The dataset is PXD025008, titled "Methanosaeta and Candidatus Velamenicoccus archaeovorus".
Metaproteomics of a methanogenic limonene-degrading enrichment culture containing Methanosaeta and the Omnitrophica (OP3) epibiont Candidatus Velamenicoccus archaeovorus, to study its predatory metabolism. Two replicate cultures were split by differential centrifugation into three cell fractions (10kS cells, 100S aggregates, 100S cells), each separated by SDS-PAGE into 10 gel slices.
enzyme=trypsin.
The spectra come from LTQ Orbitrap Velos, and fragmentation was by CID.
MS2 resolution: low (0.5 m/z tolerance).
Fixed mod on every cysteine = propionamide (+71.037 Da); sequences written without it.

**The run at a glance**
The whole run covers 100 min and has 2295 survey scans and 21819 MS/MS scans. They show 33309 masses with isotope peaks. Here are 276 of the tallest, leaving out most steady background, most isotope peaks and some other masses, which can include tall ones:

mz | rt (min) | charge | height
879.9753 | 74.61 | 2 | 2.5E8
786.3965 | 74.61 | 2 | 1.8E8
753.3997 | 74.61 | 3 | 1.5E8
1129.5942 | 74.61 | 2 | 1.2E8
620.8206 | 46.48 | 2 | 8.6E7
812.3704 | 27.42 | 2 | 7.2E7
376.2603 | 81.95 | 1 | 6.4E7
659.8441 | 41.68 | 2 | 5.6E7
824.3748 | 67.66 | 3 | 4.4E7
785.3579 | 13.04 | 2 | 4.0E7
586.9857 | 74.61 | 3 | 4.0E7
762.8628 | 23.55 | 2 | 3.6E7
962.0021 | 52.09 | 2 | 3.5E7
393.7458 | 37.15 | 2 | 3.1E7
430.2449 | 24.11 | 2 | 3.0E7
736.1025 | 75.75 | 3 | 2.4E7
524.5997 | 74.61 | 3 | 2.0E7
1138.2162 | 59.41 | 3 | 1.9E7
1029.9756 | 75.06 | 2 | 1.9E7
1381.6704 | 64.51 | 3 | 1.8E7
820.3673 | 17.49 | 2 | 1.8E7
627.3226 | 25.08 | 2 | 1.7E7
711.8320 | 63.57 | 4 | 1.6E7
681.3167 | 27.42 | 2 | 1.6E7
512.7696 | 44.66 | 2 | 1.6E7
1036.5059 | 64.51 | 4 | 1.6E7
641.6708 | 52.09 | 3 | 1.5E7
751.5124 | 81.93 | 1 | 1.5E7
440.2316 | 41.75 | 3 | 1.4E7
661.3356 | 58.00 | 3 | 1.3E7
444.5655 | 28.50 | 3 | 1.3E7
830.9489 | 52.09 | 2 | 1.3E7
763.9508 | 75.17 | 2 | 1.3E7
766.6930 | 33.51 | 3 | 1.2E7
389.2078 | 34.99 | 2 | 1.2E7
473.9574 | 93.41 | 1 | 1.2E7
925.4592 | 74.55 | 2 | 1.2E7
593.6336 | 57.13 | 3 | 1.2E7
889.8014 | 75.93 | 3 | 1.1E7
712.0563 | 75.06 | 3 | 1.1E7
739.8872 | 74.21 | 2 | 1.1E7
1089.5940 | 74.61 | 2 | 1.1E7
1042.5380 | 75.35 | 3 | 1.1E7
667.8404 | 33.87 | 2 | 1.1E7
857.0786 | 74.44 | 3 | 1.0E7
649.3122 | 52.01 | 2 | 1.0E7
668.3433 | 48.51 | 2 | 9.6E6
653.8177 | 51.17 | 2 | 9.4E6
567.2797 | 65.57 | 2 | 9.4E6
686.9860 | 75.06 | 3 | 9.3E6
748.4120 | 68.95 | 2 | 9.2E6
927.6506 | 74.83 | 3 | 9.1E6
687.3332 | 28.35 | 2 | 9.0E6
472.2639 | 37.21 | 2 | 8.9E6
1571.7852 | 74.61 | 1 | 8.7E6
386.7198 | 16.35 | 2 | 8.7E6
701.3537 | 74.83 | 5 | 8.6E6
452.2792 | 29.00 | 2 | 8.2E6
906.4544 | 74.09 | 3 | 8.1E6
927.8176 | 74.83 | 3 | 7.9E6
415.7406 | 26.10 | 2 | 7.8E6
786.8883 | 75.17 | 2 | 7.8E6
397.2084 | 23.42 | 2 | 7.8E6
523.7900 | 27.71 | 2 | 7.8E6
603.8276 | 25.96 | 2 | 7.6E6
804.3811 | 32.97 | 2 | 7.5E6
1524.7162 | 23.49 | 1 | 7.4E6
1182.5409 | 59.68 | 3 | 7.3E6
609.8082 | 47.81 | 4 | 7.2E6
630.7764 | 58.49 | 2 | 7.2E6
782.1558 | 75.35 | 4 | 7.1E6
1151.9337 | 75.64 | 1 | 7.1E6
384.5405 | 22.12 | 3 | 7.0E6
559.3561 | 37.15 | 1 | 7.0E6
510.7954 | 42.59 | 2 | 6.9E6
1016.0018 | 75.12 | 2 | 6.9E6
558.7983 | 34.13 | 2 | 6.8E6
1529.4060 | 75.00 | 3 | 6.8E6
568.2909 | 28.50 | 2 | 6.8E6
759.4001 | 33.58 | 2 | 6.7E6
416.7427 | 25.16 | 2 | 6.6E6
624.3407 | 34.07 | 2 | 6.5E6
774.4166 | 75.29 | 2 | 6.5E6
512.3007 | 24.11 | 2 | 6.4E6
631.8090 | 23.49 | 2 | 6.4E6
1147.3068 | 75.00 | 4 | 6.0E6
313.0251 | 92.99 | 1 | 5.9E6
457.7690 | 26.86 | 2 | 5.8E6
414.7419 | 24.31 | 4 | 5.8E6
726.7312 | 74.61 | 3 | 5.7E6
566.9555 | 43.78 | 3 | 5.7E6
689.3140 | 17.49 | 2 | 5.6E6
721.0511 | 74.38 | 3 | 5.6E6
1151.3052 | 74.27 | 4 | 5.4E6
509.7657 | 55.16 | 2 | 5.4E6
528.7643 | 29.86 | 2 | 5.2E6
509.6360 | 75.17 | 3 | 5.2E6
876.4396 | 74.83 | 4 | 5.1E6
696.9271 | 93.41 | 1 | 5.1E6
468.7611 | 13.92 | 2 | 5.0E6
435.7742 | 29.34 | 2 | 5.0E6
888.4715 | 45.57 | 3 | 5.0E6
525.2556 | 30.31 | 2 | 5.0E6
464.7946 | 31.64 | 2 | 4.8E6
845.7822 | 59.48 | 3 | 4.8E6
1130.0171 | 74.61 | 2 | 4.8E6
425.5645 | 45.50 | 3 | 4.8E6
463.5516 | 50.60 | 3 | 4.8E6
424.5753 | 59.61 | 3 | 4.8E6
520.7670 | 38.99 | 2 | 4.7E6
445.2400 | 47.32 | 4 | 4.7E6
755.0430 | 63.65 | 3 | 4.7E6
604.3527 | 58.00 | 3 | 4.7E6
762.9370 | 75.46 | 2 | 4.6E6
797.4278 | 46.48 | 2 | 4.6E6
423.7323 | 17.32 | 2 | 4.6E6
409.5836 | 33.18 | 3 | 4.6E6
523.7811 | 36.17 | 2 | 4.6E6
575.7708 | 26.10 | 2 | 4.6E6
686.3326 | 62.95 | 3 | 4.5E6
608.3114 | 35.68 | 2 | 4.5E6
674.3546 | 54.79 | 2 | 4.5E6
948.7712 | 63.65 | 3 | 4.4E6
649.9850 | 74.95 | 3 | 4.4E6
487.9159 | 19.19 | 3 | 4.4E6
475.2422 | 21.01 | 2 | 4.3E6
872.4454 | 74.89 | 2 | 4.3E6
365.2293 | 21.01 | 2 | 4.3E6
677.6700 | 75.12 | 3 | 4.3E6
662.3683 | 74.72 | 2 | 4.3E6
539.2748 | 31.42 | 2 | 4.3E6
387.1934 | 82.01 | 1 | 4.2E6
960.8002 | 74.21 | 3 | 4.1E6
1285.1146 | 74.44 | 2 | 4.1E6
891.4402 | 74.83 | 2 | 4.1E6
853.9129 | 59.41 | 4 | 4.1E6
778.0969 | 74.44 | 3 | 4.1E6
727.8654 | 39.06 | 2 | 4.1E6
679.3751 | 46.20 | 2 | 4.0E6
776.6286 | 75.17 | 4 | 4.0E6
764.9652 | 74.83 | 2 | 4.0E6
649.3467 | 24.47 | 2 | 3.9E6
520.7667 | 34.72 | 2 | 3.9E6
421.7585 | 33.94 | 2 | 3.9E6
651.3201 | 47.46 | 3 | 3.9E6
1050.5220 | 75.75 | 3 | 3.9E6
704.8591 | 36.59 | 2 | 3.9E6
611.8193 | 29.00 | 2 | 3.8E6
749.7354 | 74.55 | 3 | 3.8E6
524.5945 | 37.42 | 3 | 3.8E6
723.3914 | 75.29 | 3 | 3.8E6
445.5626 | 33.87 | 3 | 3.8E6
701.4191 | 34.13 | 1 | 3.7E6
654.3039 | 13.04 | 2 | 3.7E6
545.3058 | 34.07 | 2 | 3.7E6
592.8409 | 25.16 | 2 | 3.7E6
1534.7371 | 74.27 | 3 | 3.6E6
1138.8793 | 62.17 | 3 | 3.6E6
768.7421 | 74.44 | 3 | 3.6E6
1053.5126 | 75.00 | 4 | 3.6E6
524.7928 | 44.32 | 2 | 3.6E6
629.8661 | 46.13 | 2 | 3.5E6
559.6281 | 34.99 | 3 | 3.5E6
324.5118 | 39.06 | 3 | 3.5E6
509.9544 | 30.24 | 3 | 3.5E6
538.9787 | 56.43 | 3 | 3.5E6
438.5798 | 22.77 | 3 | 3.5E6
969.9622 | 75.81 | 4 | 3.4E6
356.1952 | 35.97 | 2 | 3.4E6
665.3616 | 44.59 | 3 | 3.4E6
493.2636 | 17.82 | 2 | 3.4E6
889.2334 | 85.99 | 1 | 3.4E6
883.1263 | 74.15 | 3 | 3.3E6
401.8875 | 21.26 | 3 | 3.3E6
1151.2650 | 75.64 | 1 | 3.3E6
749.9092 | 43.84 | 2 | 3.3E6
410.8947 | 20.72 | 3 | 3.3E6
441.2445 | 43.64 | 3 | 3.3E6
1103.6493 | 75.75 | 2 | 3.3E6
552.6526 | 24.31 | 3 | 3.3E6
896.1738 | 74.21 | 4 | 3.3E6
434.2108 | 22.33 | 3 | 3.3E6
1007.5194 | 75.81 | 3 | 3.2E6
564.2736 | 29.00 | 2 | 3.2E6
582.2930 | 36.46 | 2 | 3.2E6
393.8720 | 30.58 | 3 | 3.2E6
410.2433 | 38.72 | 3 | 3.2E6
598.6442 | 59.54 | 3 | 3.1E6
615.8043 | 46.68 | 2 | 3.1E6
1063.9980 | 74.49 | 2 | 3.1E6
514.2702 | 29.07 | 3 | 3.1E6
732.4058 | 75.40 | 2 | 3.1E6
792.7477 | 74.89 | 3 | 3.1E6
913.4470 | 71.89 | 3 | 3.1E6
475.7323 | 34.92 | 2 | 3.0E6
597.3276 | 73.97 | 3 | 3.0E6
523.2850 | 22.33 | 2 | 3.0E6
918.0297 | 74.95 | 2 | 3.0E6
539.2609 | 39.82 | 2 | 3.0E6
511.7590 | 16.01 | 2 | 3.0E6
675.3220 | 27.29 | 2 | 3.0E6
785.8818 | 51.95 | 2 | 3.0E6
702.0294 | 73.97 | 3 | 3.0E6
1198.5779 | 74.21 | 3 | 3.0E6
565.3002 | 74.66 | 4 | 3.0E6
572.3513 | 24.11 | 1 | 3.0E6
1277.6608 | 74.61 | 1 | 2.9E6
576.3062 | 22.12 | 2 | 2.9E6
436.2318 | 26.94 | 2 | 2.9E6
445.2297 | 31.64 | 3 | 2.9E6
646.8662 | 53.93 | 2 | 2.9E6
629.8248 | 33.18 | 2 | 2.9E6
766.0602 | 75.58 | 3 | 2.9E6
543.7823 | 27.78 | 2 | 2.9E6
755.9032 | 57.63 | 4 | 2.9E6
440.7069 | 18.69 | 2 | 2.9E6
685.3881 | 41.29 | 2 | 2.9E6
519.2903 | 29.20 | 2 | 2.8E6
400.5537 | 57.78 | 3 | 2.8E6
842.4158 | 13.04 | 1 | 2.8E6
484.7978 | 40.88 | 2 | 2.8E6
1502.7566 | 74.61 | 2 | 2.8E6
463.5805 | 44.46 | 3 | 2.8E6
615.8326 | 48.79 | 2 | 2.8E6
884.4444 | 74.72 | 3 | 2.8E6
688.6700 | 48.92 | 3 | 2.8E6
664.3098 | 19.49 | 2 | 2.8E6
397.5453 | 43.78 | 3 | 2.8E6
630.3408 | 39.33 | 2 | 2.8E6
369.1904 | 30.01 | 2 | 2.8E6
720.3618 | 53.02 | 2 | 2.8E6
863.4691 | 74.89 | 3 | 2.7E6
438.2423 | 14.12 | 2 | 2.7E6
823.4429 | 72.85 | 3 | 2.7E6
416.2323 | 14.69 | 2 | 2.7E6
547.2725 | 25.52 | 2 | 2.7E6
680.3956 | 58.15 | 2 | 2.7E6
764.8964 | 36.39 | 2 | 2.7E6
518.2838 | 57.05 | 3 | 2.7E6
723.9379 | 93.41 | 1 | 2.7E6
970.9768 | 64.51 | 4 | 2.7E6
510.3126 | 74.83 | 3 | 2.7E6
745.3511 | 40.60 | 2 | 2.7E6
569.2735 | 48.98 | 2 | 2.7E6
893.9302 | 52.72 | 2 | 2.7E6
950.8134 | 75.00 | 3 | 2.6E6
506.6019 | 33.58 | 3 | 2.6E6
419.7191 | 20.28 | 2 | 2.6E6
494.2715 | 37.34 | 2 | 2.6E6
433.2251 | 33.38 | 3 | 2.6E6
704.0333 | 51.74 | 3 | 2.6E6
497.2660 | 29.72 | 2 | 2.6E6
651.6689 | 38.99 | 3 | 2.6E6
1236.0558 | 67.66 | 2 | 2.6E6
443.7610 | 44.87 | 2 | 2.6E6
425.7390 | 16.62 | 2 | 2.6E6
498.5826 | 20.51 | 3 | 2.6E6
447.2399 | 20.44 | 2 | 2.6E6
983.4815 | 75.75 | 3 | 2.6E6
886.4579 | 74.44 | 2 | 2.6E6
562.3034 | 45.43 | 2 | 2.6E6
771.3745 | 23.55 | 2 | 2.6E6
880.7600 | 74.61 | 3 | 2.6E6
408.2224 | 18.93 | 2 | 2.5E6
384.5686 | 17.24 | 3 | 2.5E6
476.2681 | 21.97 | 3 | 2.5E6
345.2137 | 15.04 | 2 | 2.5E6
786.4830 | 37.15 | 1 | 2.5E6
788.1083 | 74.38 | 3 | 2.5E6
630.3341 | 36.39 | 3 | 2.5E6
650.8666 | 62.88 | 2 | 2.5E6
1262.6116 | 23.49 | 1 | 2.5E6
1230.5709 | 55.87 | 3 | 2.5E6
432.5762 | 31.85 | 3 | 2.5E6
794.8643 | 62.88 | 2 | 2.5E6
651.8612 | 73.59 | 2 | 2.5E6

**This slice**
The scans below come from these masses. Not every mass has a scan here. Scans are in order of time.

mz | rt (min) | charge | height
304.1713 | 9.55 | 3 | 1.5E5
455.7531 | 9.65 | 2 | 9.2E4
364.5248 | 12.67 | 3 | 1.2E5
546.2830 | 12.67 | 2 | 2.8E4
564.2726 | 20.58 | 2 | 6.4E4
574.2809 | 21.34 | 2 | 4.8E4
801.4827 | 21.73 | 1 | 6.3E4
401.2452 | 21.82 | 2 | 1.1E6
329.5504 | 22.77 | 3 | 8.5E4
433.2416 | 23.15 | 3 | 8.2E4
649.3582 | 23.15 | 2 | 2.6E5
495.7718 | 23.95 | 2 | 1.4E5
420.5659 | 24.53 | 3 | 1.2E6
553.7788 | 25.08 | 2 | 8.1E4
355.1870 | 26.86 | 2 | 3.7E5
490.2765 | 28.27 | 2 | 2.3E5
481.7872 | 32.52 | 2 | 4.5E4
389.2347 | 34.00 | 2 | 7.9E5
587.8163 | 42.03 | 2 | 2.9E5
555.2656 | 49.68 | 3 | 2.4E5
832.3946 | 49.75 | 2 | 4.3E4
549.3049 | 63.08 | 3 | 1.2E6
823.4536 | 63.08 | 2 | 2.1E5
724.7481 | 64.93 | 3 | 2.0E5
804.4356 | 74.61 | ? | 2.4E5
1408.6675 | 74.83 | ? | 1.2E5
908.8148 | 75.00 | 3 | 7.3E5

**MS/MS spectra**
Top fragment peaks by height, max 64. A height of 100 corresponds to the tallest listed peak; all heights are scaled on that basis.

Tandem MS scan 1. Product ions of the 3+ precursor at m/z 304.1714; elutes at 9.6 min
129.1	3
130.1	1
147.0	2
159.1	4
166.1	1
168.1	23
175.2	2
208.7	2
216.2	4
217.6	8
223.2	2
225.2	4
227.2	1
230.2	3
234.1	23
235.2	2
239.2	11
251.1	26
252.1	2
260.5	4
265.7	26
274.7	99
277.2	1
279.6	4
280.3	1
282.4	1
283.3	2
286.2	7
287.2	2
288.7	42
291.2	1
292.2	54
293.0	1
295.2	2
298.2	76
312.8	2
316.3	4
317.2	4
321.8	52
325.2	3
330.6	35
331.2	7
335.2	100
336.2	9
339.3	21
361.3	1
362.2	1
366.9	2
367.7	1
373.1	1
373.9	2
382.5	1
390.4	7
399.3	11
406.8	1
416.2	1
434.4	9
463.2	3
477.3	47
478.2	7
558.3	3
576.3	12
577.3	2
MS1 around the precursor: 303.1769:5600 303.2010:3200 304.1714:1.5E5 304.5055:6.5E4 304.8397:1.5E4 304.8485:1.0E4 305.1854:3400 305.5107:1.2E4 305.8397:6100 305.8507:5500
Leading candidate: LHPEVTSK, probability 0.99
Explained peaks: y1-H2O = 129.1; y1 = 147.0; y3(2+) = 168.1; y2-H2O = 216.2; y4(2+) = 217.6; y2 = 234.1; b4(2+) = 239.2; b2 = 251.1; b5(2+) = 288.7; precursor-H2O(3+) = 298.2; y6(2+) = 330.6; y3 = 335.2; b6(2+) = 339.3; y7(2+) = 399.3; y4 = 434.4; b4 = 477.3; b4 isotope = 478.2; b5-H2O = 558.3; b5 = 576.3; b5 isotope = 577.3

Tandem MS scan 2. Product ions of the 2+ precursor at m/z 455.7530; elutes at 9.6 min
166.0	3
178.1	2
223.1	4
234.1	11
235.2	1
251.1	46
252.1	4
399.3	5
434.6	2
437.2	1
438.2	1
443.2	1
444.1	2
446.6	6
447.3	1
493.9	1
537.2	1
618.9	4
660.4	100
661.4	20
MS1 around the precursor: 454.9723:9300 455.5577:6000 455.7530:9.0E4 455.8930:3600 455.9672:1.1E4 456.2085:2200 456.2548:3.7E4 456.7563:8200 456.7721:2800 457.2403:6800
Same neutral mass as scan 1, in a different charge state and at about the same time. Recurring here: scan 1's b2, y2 and y7(2+).
Leading candidate: LHPEVTSK, probability 0.98
Explained peaks: a2 = 223.1; y2 = 234.1; b2 = 251.1; y7(2+) = 399.3; y6 = 660.4; y6 isotope = 661.4

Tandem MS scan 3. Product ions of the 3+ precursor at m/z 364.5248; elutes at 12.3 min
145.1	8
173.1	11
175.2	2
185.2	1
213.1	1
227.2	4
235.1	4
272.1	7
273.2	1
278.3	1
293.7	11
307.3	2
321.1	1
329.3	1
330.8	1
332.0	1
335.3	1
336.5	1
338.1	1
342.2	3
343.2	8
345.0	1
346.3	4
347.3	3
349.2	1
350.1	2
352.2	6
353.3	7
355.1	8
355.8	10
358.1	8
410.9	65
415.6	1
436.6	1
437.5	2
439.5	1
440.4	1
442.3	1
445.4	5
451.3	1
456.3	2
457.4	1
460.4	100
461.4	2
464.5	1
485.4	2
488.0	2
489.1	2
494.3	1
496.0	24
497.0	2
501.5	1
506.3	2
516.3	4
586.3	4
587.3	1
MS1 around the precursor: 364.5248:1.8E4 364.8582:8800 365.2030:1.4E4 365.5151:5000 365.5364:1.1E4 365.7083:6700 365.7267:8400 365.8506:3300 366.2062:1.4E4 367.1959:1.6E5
Leading candidate: TAVPHPQADR, probability 0.99
Explained peaks: a2 = 145.1; b2 = 173.1; y5(2+) = 293.7; y3-H2O = 343.2; y7(2+) = 410.9; y8(2+) = 460.4; y9(2+) = 496.0; b5 = 506.3; y5 = 586.3; y5 isotope = 587.3

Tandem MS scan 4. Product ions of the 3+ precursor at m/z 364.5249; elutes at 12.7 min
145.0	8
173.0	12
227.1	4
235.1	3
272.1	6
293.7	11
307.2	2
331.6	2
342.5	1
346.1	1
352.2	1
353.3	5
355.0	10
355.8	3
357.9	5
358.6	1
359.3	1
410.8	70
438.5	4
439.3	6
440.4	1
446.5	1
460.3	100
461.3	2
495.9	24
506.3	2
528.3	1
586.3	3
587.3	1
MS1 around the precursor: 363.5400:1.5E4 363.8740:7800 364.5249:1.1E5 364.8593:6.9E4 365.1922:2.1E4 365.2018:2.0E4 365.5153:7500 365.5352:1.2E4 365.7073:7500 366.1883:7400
Same precursor as scan 3 and at about the same time. Recurring here: scan 3's b2, b5, y5, y5(2+), y7(2+), y8(2+) and y9(2+).
Leading candidate: TAVPHPQADR, probability 0.90
Explained peaks: a2 = 145.0; b2 = 173.0; y5(2+) = 293.7; y6-H2O(2+) = 353.3; y7(2+) = 410.8; y8(2+) = 460.3; y9(2+) = 495.9; b5 = 506.3; y5 = 586.3; y5 isotope = 587.3

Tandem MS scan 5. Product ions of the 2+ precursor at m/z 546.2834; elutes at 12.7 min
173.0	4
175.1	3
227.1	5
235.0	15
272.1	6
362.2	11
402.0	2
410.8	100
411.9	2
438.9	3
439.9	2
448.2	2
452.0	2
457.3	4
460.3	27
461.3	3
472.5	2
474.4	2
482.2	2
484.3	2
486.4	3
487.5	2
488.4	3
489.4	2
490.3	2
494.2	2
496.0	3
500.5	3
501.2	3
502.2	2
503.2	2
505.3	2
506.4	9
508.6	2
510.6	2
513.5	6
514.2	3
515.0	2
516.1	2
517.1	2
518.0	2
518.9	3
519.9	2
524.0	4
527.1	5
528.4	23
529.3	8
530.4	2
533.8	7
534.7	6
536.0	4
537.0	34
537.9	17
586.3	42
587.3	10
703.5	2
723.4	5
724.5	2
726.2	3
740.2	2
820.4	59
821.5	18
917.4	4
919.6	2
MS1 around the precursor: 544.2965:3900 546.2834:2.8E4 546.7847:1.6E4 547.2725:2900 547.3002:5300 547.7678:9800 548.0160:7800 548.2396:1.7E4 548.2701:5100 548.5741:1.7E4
Same neutral mass as scan 3, at another charge and at about the same time. Recurring here: that scan's b2, b5, y5, y7(2+) and y8(2+).
Leading candidate: TAVPHPQADR, probability 0.99
Explained peaks: b2 = 173.0; y1 = 175.1; y6(2+) = 362.2; y7(2+) = 410.8; y8(2+) = 460.3; b5 = 506.4; precursor-H2O(2+) = 537.0; y5 = 586.3; y5 isotope = 587.3; y6 = 723.4; y6 isotope = 724.5; y7 = 820.4; y7 isotope = 821.5; b9 = 917.4; y8 = 919.6

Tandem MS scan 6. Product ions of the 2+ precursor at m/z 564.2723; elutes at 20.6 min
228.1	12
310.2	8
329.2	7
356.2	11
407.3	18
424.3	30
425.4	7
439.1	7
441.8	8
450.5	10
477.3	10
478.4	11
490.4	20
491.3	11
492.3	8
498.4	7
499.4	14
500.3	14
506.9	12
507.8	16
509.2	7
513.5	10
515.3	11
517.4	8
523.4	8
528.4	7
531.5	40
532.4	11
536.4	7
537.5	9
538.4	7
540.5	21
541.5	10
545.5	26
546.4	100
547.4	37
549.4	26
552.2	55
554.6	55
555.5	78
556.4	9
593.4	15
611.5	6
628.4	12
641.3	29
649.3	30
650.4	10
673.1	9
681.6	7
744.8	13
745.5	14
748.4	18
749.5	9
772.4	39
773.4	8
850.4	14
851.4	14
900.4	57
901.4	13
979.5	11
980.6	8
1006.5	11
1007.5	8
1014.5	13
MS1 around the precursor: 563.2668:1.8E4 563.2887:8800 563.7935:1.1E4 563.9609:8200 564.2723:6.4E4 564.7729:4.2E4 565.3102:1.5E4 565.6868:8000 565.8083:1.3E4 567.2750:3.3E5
Leading candidate: INQMTTEYK, probability 0.99
Explained peaks: b2 = 228.1; y2 = 310.2; b3 = 356.2; y3 = 439.1; y7-H2O(2+) = 441.8; y8(2+) = 507.8; precursor-H2O(2+) = 555.5; y5 = 641.3; y6 = 772.4; y6 isotope = 773.4; y7 = 900.4; y7 isotope = 901.4; y8 = 1014.5

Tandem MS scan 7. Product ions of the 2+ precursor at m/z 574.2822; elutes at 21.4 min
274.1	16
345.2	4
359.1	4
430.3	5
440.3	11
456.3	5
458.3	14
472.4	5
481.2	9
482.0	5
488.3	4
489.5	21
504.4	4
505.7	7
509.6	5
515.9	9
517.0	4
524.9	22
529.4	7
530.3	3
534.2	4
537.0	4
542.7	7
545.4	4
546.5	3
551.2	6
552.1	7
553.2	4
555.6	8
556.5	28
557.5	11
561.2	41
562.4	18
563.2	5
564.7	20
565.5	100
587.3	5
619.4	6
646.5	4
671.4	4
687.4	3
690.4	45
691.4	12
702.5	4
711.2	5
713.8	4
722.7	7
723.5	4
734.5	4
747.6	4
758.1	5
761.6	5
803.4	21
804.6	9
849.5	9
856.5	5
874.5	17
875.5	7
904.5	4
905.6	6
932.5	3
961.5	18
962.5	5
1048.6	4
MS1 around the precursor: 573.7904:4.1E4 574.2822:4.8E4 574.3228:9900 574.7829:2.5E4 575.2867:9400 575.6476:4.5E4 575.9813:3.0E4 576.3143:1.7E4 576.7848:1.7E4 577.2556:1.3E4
Leading candidate: VSGTIEGDDVR, probability 0.99
Explained peaks: y2 = 274.1; b4 = 345.2; a5 = 430.3; b5-H2O = 440.3; b5 = 458.3; y9(2+) = 481.2; y10-H2O(2+) = 515.9; y10(2+) = 524.9; y5 = 561.2; y5 isotope = 562.4; precursor-H2O(2+) = 565.5; b6 = 587.3; y6 = 690.4; y6 isotope = 691.4; y7 = 803.4; y7 isotope = 804.6; b9 = 874.5; b9 isotope = 875.5; y8 = 904.5; y9 = 961.5; y9 isotope = 962.5; y10 = 1048.6

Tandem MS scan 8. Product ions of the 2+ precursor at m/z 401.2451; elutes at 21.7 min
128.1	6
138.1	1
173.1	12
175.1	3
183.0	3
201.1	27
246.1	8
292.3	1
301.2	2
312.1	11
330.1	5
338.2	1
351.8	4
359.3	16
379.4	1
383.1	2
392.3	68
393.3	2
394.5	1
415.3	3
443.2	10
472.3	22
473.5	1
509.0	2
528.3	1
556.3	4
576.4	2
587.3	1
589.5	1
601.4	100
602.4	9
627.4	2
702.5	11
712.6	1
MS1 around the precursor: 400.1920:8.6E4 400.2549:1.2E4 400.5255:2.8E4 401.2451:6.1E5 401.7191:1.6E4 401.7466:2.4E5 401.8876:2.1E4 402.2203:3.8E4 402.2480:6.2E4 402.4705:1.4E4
Leading candidate: VTEIIAR, probability 0.98
Explained peaks: a2 = 173.1; y1 = 175.1; b2-H2O = 183.0; b2 = 201.1; y2 = 246.1; y5(2+) = 301.2; b3-H2O = 312.1; b3 = 330.1; y6(2+) = 351.8; y3 = 359.3; precursor-H2O(2+) = 392.3; a4 = 415.3; b4 = 443.2; y4 = 472.3; y4 isotope = 473.5; b5 = 556.3; y5 = 601.4; y5 isotope = 602.4; b6 = 627.4; y6 = 702.5

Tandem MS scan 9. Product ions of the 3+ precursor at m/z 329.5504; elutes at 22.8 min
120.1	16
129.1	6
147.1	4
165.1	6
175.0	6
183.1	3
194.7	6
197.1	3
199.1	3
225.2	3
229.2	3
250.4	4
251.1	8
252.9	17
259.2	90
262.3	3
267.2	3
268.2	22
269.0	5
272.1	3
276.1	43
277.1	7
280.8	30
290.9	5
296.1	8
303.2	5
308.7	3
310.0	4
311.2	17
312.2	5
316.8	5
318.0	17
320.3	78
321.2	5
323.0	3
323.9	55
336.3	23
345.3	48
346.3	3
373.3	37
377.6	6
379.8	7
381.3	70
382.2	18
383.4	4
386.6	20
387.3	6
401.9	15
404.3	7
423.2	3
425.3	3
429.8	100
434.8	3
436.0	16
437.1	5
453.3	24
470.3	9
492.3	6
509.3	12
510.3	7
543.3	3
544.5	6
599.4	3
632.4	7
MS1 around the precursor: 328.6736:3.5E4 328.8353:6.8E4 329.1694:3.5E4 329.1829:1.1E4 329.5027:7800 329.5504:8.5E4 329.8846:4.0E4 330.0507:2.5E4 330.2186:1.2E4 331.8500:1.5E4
Leading candidate: KLIDLTKR, probability 0.60; KIIDLTKR, probability 0.35
Explained peaks for the first candidate: y1 = 175.0; y4(2+) = 259.2; y2 = 303.2; precursor-H2O(3+) = 323.9; y6(2+) = 373.3; y3 = 404.3; y7(2+) = 429.8; b4 = 470.3; y5 = 632.4

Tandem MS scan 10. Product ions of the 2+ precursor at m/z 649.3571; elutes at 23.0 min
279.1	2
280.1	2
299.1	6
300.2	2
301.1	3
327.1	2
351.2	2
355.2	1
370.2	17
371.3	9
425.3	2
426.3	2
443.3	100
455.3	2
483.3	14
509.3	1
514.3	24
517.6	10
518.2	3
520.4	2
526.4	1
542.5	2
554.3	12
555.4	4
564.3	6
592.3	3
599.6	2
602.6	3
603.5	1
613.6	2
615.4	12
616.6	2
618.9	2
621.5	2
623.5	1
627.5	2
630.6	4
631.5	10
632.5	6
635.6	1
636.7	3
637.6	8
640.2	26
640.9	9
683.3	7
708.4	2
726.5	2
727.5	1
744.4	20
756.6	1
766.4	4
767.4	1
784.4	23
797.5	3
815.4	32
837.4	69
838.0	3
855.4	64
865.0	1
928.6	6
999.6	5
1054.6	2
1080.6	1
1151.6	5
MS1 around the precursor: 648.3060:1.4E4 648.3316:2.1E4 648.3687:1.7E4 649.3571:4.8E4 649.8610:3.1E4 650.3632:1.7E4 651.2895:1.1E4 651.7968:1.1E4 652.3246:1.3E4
Leading candidate: AVQAIAETAPQAK, probability 0.99
Explained peaks: b3 = 299.1; b4 = 370.2; y4 = 443.3; a5 = 455.3; b5 = 483.3; y5 = 514.3; b6 = 554.3; b6 isotope = 555.4; y11(2+) = 564.3; y6 = 615.4; y6 isotope = 616.6; precursor-H2O(2+) = 640.2; b7 = 683.3; y7-H2O = 726.5; y7 = 744.4; b8-H2O = 766.4; b8 = 784.4; y8-H2O = 797.5; y8 = 815.4; b9-H2O = 837.4; b9 = 855.4; y9 = 928.6; y10 = 999.6; b11 = 1080.6; b12 = 1151.6

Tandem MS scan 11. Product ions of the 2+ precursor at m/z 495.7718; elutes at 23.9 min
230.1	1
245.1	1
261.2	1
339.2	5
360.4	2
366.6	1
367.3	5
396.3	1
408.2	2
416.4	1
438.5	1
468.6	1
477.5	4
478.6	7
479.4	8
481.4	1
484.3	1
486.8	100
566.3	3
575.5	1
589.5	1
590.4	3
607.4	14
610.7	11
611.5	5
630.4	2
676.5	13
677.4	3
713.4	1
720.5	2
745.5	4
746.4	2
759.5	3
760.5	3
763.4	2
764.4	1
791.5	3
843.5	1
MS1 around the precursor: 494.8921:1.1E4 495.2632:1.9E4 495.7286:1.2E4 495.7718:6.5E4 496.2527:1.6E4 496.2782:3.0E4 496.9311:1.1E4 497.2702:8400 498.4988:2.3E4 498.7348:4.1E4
Leading candidate: QAAIQAFNK, probability 0.99
Explained peaks: y2 = 261.2; b4-NH3 = 367.3; y3 = 408.2; y4 = 479.4; precursor-H2O(2+) = 486.8; b6-NH3 = 566.3; y5-NH3 = 590.4; y5 = 607.4; y7 = 791.5

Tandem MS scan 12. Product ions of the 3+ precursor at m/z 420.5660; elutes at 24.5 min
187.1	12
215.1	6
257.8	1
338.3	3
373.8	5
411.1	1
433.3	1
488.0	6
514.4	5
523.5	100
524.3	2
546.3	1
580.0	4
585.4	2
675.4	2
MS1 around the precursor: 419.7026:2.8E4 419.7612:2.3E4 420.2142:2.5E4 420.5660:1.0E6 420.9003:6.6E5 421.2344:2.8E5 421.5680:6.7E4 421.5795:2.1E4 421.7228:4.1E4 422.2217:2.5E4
Leading candidate: TLAGEGIDVEKK, probability 0.90
Explained peaks: a2 = 187.1; b2 = 215.1; y9(2+) = 488.0; y10-H2O(2+) = 514.4; y10(2+) = 523.5; y11(2+) = 580.0

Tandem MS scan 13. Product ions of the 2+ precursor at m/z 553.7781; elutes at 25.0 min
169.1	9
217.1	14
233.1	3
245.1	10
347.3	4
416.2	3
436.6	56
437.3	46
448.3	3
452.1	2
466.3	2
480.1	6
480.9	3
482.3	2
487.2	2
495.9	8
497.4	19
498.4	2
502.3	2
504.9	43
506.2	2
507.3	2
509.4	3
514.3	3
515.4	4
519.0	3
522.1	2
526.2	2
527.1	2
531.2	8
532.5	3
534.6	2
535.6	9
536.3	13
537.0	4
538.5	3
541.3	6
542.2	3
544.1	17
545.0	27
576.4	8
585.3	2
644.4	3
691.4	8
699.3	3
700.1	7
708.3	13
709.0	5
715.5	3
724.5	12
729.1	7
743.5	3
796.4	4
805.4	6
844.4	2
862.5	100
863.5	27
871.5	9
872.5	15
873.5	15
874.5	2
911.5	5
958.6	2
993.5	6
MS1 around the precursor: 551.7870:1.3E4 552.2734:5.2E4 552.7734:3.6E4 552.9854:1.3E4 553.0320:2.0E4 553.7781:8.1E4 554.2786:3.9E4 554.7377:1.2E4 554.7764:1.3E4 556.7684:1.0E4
Leading candidate: LMGNDAGTSLK, probability 0.99
Explained peaks: a2 = 217.1; b2 = 245.1; y3 = 347.3; b4 = 416.2; y4 = 448.3; y5-H2O = 487.2; y10(2+) = 497.4; b5-NH3 = 514.3; b5 = 531.2; precursor-H2O(2+) = 545.0; y6 = 576.4; b6-NH3 = 585.3; y7 = 691.4; y8 = 805.4; y9-H2O = 844.4; y9 = 862.5; y9 isotope = 863.5; y10 = 993.5

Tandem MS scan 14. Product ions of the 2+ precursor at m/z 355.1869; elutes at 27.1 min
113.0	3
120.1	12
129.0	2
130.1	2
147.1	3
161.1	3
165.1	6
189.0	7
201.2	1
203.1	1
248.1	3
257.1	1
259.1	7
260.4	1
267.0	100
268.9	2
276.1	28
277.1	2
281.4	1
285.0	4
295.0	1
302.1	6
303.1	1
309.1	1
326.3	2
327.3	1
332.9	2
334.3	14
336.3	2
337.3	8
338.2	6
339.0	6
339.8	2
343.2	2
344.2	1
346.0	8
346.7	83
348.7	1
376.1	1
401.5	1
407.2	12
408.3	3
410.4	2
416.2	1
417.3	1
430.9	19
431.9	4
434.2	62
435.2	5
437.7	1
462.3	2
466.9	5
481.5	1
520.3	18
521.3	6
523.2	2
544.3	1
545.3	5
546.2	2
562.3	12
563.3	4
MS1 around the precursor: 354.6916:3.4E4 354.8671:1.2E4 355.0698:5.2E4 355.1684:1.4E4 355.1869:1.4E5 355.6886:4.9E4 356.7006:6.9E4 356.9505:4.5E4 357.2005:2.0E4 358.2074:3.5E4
Leading candidate: no peptide assigned

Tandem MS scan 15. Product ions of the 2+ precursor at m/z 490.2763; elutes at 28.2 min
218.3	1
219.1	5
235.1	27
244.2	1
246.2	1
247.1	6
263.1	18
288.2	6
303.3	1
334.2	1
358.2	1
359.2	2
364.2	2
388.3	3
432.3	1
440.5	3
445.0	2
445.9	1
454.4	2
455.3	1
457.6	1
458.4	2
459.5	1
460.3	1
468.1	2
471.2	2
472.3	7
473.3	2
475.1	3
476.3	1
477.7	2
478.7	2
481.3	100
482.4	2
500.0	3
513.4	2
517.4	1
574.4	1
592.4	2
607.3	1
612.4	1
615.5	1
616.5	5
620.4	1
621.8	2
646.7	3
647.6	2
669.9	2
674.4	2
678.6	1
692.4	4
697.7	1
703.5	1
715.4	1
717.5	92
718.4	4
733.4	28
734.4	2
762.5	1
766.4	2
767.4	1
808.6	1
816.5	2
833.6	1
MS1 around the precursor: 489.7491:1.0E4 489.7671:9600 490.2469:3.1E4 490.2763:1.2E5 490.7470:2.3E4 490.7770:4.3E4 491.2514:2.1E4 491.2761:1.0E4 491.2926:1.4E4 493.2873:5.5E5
Leading candidate: VYTEGAIVK, probability 0.90
Explained peaks: a2 = 235.1; b2 = 263.1; b3 = 364.2; b4-H2O = 475.1; precursor-H2O(2+) = 481.3; y6 = 616.5; y7 = 717.5; y7 isotope = 718.4

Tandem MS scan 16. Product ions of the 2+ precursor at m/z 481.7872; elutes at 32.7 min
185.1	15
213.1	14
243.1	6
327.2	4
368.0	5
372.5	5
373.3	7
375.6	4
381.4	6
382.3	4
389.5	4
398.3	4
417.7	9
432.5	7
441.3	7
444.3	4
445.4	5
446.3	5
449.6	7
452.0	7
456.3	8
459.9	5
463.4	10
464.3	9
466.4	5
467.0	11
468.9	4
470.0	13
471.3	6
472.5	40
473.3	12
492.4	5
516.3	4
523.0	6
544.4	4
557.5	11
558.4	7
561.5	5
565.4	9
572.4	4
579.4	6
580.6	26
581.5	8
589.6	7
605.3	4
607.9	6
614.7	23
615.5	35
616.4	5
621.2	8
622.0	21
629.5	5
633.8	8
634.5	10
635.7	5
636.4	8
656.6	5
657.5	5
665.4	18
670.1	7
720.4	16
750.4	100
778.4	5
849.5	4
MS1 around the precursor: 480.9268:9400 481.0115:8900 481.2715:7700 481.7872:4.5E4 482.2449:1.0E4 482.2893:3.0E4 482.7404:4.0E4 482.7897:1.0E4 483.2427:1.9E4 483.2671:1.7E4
Leading candidate: LVNAYAALK, probability 0.98
Explained peaks: a2 = 185.1; b2 = 213.1; b3 = 327.2; b4 = 398.3; precursor-H2O(2+) = 472.5; b5 = 561.5; y5 = 565.4; y6 = 636.4; y7 = 750.4; y8 = 849.5

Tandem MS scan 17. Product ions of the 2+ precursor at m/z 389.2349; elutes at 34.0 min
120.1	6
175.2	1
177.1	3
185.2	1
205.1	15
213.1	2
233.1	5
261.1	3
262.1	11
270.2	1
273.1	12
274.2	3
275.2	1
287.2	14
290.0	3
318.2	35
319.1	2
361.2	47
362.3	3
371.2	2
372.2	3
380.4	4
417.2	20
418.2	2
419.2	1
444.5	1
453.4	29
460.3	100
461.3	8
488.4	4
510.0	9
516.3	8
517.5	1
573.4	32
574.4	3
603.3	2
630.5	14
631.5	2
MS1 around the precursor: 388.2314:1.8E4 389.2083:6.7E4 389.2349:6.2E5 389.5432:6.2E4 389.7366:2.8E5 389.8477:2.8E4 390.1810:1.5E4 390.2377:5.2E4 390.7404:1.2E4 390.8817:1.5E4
Leading candidate: FGIVVSR, probability 0.99
Explained peaks: a2 = 177.1; b2 = 205.1; y2 = 262.1; y5(2+) = 287.2; a3 = 290.0; b3 = 318.2; y3 = 361.2; y3 isotope = 362.3; precursor-H2O(2+) = 380.4; b4 = 417.2; b4 isotope = 418.2; y4 = 460.3; y4 isotope = 461.3; a5 = 488.4; b5 = 516.3; b5 isotope = 517.5; y5 = 573.4; y5 isotope = 574.4; b6 = 603.3; y6 = 630.5; y6 isotope = 631.5

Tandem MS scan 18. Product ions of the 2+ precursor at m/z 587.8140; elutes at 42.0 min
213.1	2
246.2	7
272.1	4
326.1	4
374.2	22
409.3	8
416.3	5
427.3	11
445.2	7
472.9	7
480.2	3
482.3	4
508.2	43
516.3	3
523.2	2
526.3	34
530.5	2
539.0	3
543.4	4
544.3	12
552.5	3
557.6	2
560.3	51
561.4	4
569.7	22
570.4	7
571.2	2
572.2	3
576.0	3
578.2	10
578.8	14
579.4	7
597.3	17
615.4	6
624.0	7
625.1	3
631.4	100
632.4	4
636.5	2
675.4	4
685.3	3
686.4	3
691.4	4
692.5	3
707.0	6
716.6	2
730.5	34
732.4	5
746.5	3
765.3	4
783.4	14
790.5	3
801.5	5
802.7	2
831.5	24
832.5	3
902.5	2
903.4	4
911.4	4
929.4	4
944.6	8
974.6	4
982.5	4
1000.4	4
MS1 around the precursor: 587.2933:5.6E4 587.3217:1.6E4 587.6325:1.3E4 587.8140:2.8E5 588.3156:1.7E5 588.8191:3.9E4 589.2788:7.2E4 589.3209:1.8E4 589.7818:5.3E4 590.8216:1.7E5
Leading candidate: ETLTVAWQAR, probability 0.99
Explained peaks: b2-H2O = 213.1; y2 = 246.2; b3-H2O = 326.1; y3 = 374.2; b4-H2O = 427.3; b4 = 445.2; a5 = 516.3; b5-H2O = 526.3; b5 = 544.3; y4 = 560.3; y4 isotope = 561.4; precursor-H2O(2+) = 578.8; b6-H2O = 597.3; b6 = 615.4; y5 = 631.4; y5 isotope = 632.4; y6 = 730.5; b7-H2O = 783.4; b7 = 801.5; b7 isotope = 802.7; y7 = 831.5; y7 isotope = 832.5; b8-H2O = 911.4; y8 = 944.6; b9-H2O = 982.5

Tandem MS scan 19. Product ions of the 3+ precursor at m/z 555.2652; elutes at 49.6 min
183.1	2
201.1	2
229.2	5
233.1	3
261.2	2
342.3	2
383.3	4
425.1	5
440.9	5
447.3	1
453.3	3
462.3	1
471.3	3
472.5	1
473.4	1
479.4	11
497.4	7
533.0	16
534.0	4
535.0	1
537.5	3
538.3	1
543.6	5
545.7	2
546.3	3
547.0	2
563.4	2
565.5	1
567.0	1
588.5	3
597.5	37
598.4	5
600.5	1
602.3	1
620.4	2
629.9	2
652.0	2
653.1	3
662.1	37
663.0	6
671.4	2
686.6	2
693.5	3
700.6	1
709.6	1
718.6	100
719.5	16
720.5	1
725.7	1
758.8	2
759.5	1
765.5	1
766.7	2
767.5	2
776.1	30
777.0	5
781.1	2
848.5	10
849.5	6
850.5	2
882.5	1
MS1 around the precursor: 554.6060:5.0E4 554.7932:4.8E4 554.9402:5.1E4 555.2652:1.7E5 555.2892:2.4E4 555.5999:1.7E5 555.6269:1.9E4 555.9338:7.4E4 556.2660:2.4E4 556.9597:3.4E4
Leading candidate: LDLEEALDGM(ox)EKER, probability 0.99
Explained peaks: a2 = 201.1; b2 = 229.2; y6(2+) = 383.3; y7(2+) = 440.9; b4-H2O = 453.3; b4 = 471.3; y8(2+) = 497.4; y9(2+) = 533.0; y10(2+) = 597.5; y11(2+) = 662.1; y12(2+) = 718.6; y13(2+) = 776.1

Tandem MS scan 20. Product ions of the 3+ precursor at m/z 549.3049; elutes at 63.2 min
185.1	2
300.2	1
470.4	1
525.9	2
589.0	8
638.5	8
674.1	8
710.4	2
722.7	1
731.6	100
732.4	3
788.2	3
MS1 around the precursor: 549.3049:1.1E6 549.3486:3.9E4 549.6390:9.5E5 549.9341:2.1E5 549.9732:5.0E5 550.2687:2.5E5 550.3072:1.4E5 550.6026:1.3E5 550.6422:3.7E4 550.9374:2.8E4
Leading candidate: ALDAVVESVLATSKDK, probability 0.90
Explained peaks: b2 = 185.1; b3 = 300.2; y11(2+) = 589.0; y12(2+) = 638.5; y13(2+) = 674.1; y14(2+) = 731.6; y15(2+) = 788.2

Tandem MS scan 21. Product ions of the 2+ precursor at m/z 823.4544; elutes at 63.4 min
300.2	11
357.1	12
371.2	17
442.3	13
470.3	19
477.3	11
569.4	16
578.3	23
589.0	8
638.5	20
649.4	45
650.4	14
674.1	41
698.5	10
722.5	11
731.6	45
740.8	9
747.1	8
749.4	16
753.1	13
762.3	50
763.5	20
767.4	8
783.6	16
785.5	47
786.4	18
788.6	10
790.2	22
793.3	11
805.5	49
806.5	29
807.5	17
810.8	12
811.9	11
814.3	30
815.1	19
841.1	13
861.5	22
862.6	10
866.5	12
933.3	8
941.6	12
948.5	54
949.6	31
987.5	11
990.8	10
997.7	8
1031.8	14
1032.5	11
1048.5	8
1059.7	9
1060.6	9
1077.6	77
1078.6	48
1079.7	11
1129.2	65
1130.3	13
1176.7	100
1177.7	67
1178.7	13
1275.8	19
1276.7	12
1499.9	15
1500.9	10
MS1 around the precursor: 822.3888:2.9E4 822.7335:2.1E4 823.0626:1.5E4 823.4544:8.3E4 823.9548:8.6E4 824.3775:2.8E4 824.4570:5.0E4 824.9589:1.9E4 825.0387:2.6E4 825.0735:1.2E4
The same neutral mass as scan 20, in a different charge state and at about the same time. Recurring here: scan 20's b3, y11(2+), y12(2+), y13(2+) and y14(2+).
Leading candidate: ALDAVVESVLATSKDK, probability 0.99
Explained peaks: b3 = 300.2; b4 = 371.2; a5 = 442.3; b5 = 470.3; y4 = 477.3; b6 = 569.4; y5 = 578.3; y11(2+) = 589.0; y12(2+) = 638.5; y6 = 649.4; y6 isotope = 650.4; y13(2+) = 674.1; b7 = 698.5; y14(2+) = 731.6; y7 = 762.3; y7 isotope = 763.5; b8-H2O = 767.4; b8 = 785.5; b8 isotope = 786.4; y8 = 861.5; y8 isotope = 862.6; b9-H2O = 866.5; y9 = 948.5; y9 isotope = 949.6; b10 = 997.7; y10 = 1077.6; y10 isotope = 1078.6; y11 = 1176.7; y11 isotope = 1177.7; y12 = 1275.8; y12 isotope = 1276.7; b15 = 1499.9; b15 isotope = 1500.9

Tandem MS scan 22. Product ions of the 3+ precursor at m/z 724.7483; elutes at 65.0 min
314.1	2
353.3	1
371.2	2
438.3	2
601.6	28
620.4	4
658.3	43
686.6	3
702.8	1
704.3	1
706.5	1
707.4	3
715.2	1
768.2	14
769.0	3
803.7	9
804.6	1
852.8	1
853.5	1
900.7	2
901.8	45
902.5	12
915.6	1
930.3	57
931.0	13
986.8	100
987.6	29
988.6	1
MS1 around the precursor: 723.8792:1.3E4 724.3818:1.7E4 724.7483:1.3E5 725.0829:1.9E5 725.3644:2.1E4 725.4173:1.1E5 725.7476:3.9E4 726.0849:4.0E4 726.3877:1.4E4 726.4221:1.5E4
Leading candidate: TVLGPVAYPETVLFVKDVPK, probability 0.90
Explained peaks: y16(3+) = 601.6; y18(3+) = 658.3; y12(2+) = 686.6; y13(2+) = 768.2; y14(2+) = 803.7; y16(2+) = 901.8; y17(2+) = 930.3; y18(2+) = 986.8

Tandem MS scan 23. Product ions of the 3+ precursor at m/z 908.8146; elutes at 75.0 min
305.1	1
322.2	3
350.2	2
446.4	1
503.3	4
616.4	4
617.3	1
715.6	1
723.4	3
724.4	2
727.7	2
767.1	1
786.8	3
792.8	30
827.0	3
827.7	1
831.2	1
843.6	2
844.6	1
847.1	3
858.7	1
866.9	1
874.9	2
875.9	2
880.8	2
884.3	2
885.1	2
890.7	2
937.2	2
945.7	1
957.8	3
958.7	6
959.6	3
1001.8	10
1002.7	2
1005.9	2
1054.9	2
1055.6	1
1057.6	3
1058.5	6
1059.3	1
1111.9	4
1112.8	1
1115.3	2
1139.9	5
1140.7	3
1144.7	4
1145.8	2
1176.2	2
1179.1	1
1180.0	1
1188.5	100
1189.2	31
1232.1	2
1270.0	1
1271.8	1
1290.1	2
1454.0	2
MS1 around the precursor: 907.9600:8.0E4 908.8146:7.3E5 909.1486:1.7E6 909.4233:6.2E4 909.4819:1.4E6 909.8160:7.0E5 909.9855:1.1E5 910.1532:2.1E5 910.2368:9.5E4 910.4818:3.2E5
Leading candidate: WYPYISFDAKPVLSVDQVIGAIDK, probability 0.99
Explained peaks: a2 = 322.2; b2 = 350.2; y5 = 503.3; y6 = 616.4; y6 isotope = 617.3; b5 = 723.4; b5 isotope = 724.4; y14(2+) = 727.7; y22(3+) = 792.8; y16(2+) = 827.0; y8 = 843.6; y8 isotope = 844.6; y23(3+) = 847.1; y9 = 958.7; y9 isotope = 959.6; y19(2+) = 1001.8; y10 = 1057.6; b19(2+) = 1111.9; y21(2+) = 1139.9; y11 = 1144.7; y11 isotope = 1145.8; y22(2+) = 1188.5

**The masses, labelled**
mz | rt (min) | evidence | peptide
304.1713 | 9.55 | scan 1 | LHPEVTSK
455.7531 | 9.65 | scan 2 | LHPEVTSK
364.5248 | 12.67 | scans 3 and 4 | TAVPHPQADR
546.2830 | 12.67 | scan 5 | TAVPHPQADR
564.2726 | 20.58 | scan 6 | INQMTTEYK
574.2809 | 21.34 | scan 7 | VSGTIEGDDVR
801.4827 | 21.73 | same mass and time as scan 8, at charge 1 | VTEIIAR
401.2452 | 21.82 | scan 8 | VTEIIAR
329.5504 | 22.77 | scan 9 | KLIDLTKR (I or L uncertain)
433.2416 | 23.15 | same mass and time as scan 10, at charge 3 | AVQAIAETAPQAK
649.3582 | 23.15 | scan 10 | AVQAIAETAPQAK
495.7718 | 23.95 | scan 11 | QAAIQAFNK
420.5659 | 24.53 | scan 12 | TLAGEGIDVEKK
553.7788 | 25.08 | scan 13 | LMGNDAGTSLK
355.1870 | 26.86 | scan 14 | unassigned
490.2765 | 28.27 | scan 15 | VYTEGAIVK
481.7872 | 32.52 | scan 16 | LVNAYAALK
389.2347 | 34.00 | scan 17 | FGIVVSR
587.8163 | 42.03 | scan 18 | ETLTVAWQAR
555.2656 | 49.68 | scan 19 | LDLEEALDGM(ox)EKER
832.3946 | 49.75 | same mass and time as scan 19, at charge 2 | LDLEEALDGM(ox)EKER
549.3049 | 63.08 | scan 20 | ALDAVVESVLATSKDK
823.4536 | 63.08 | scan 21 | ALDAVVESVLATSKDK
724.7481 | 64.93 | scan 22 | TVLGPVAYPETVLFVKDVPK
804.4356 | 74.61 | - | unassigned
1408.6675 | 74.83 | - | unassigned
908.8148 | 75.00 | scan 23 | WYPYISFDAKPVLSVDQVIGAIDK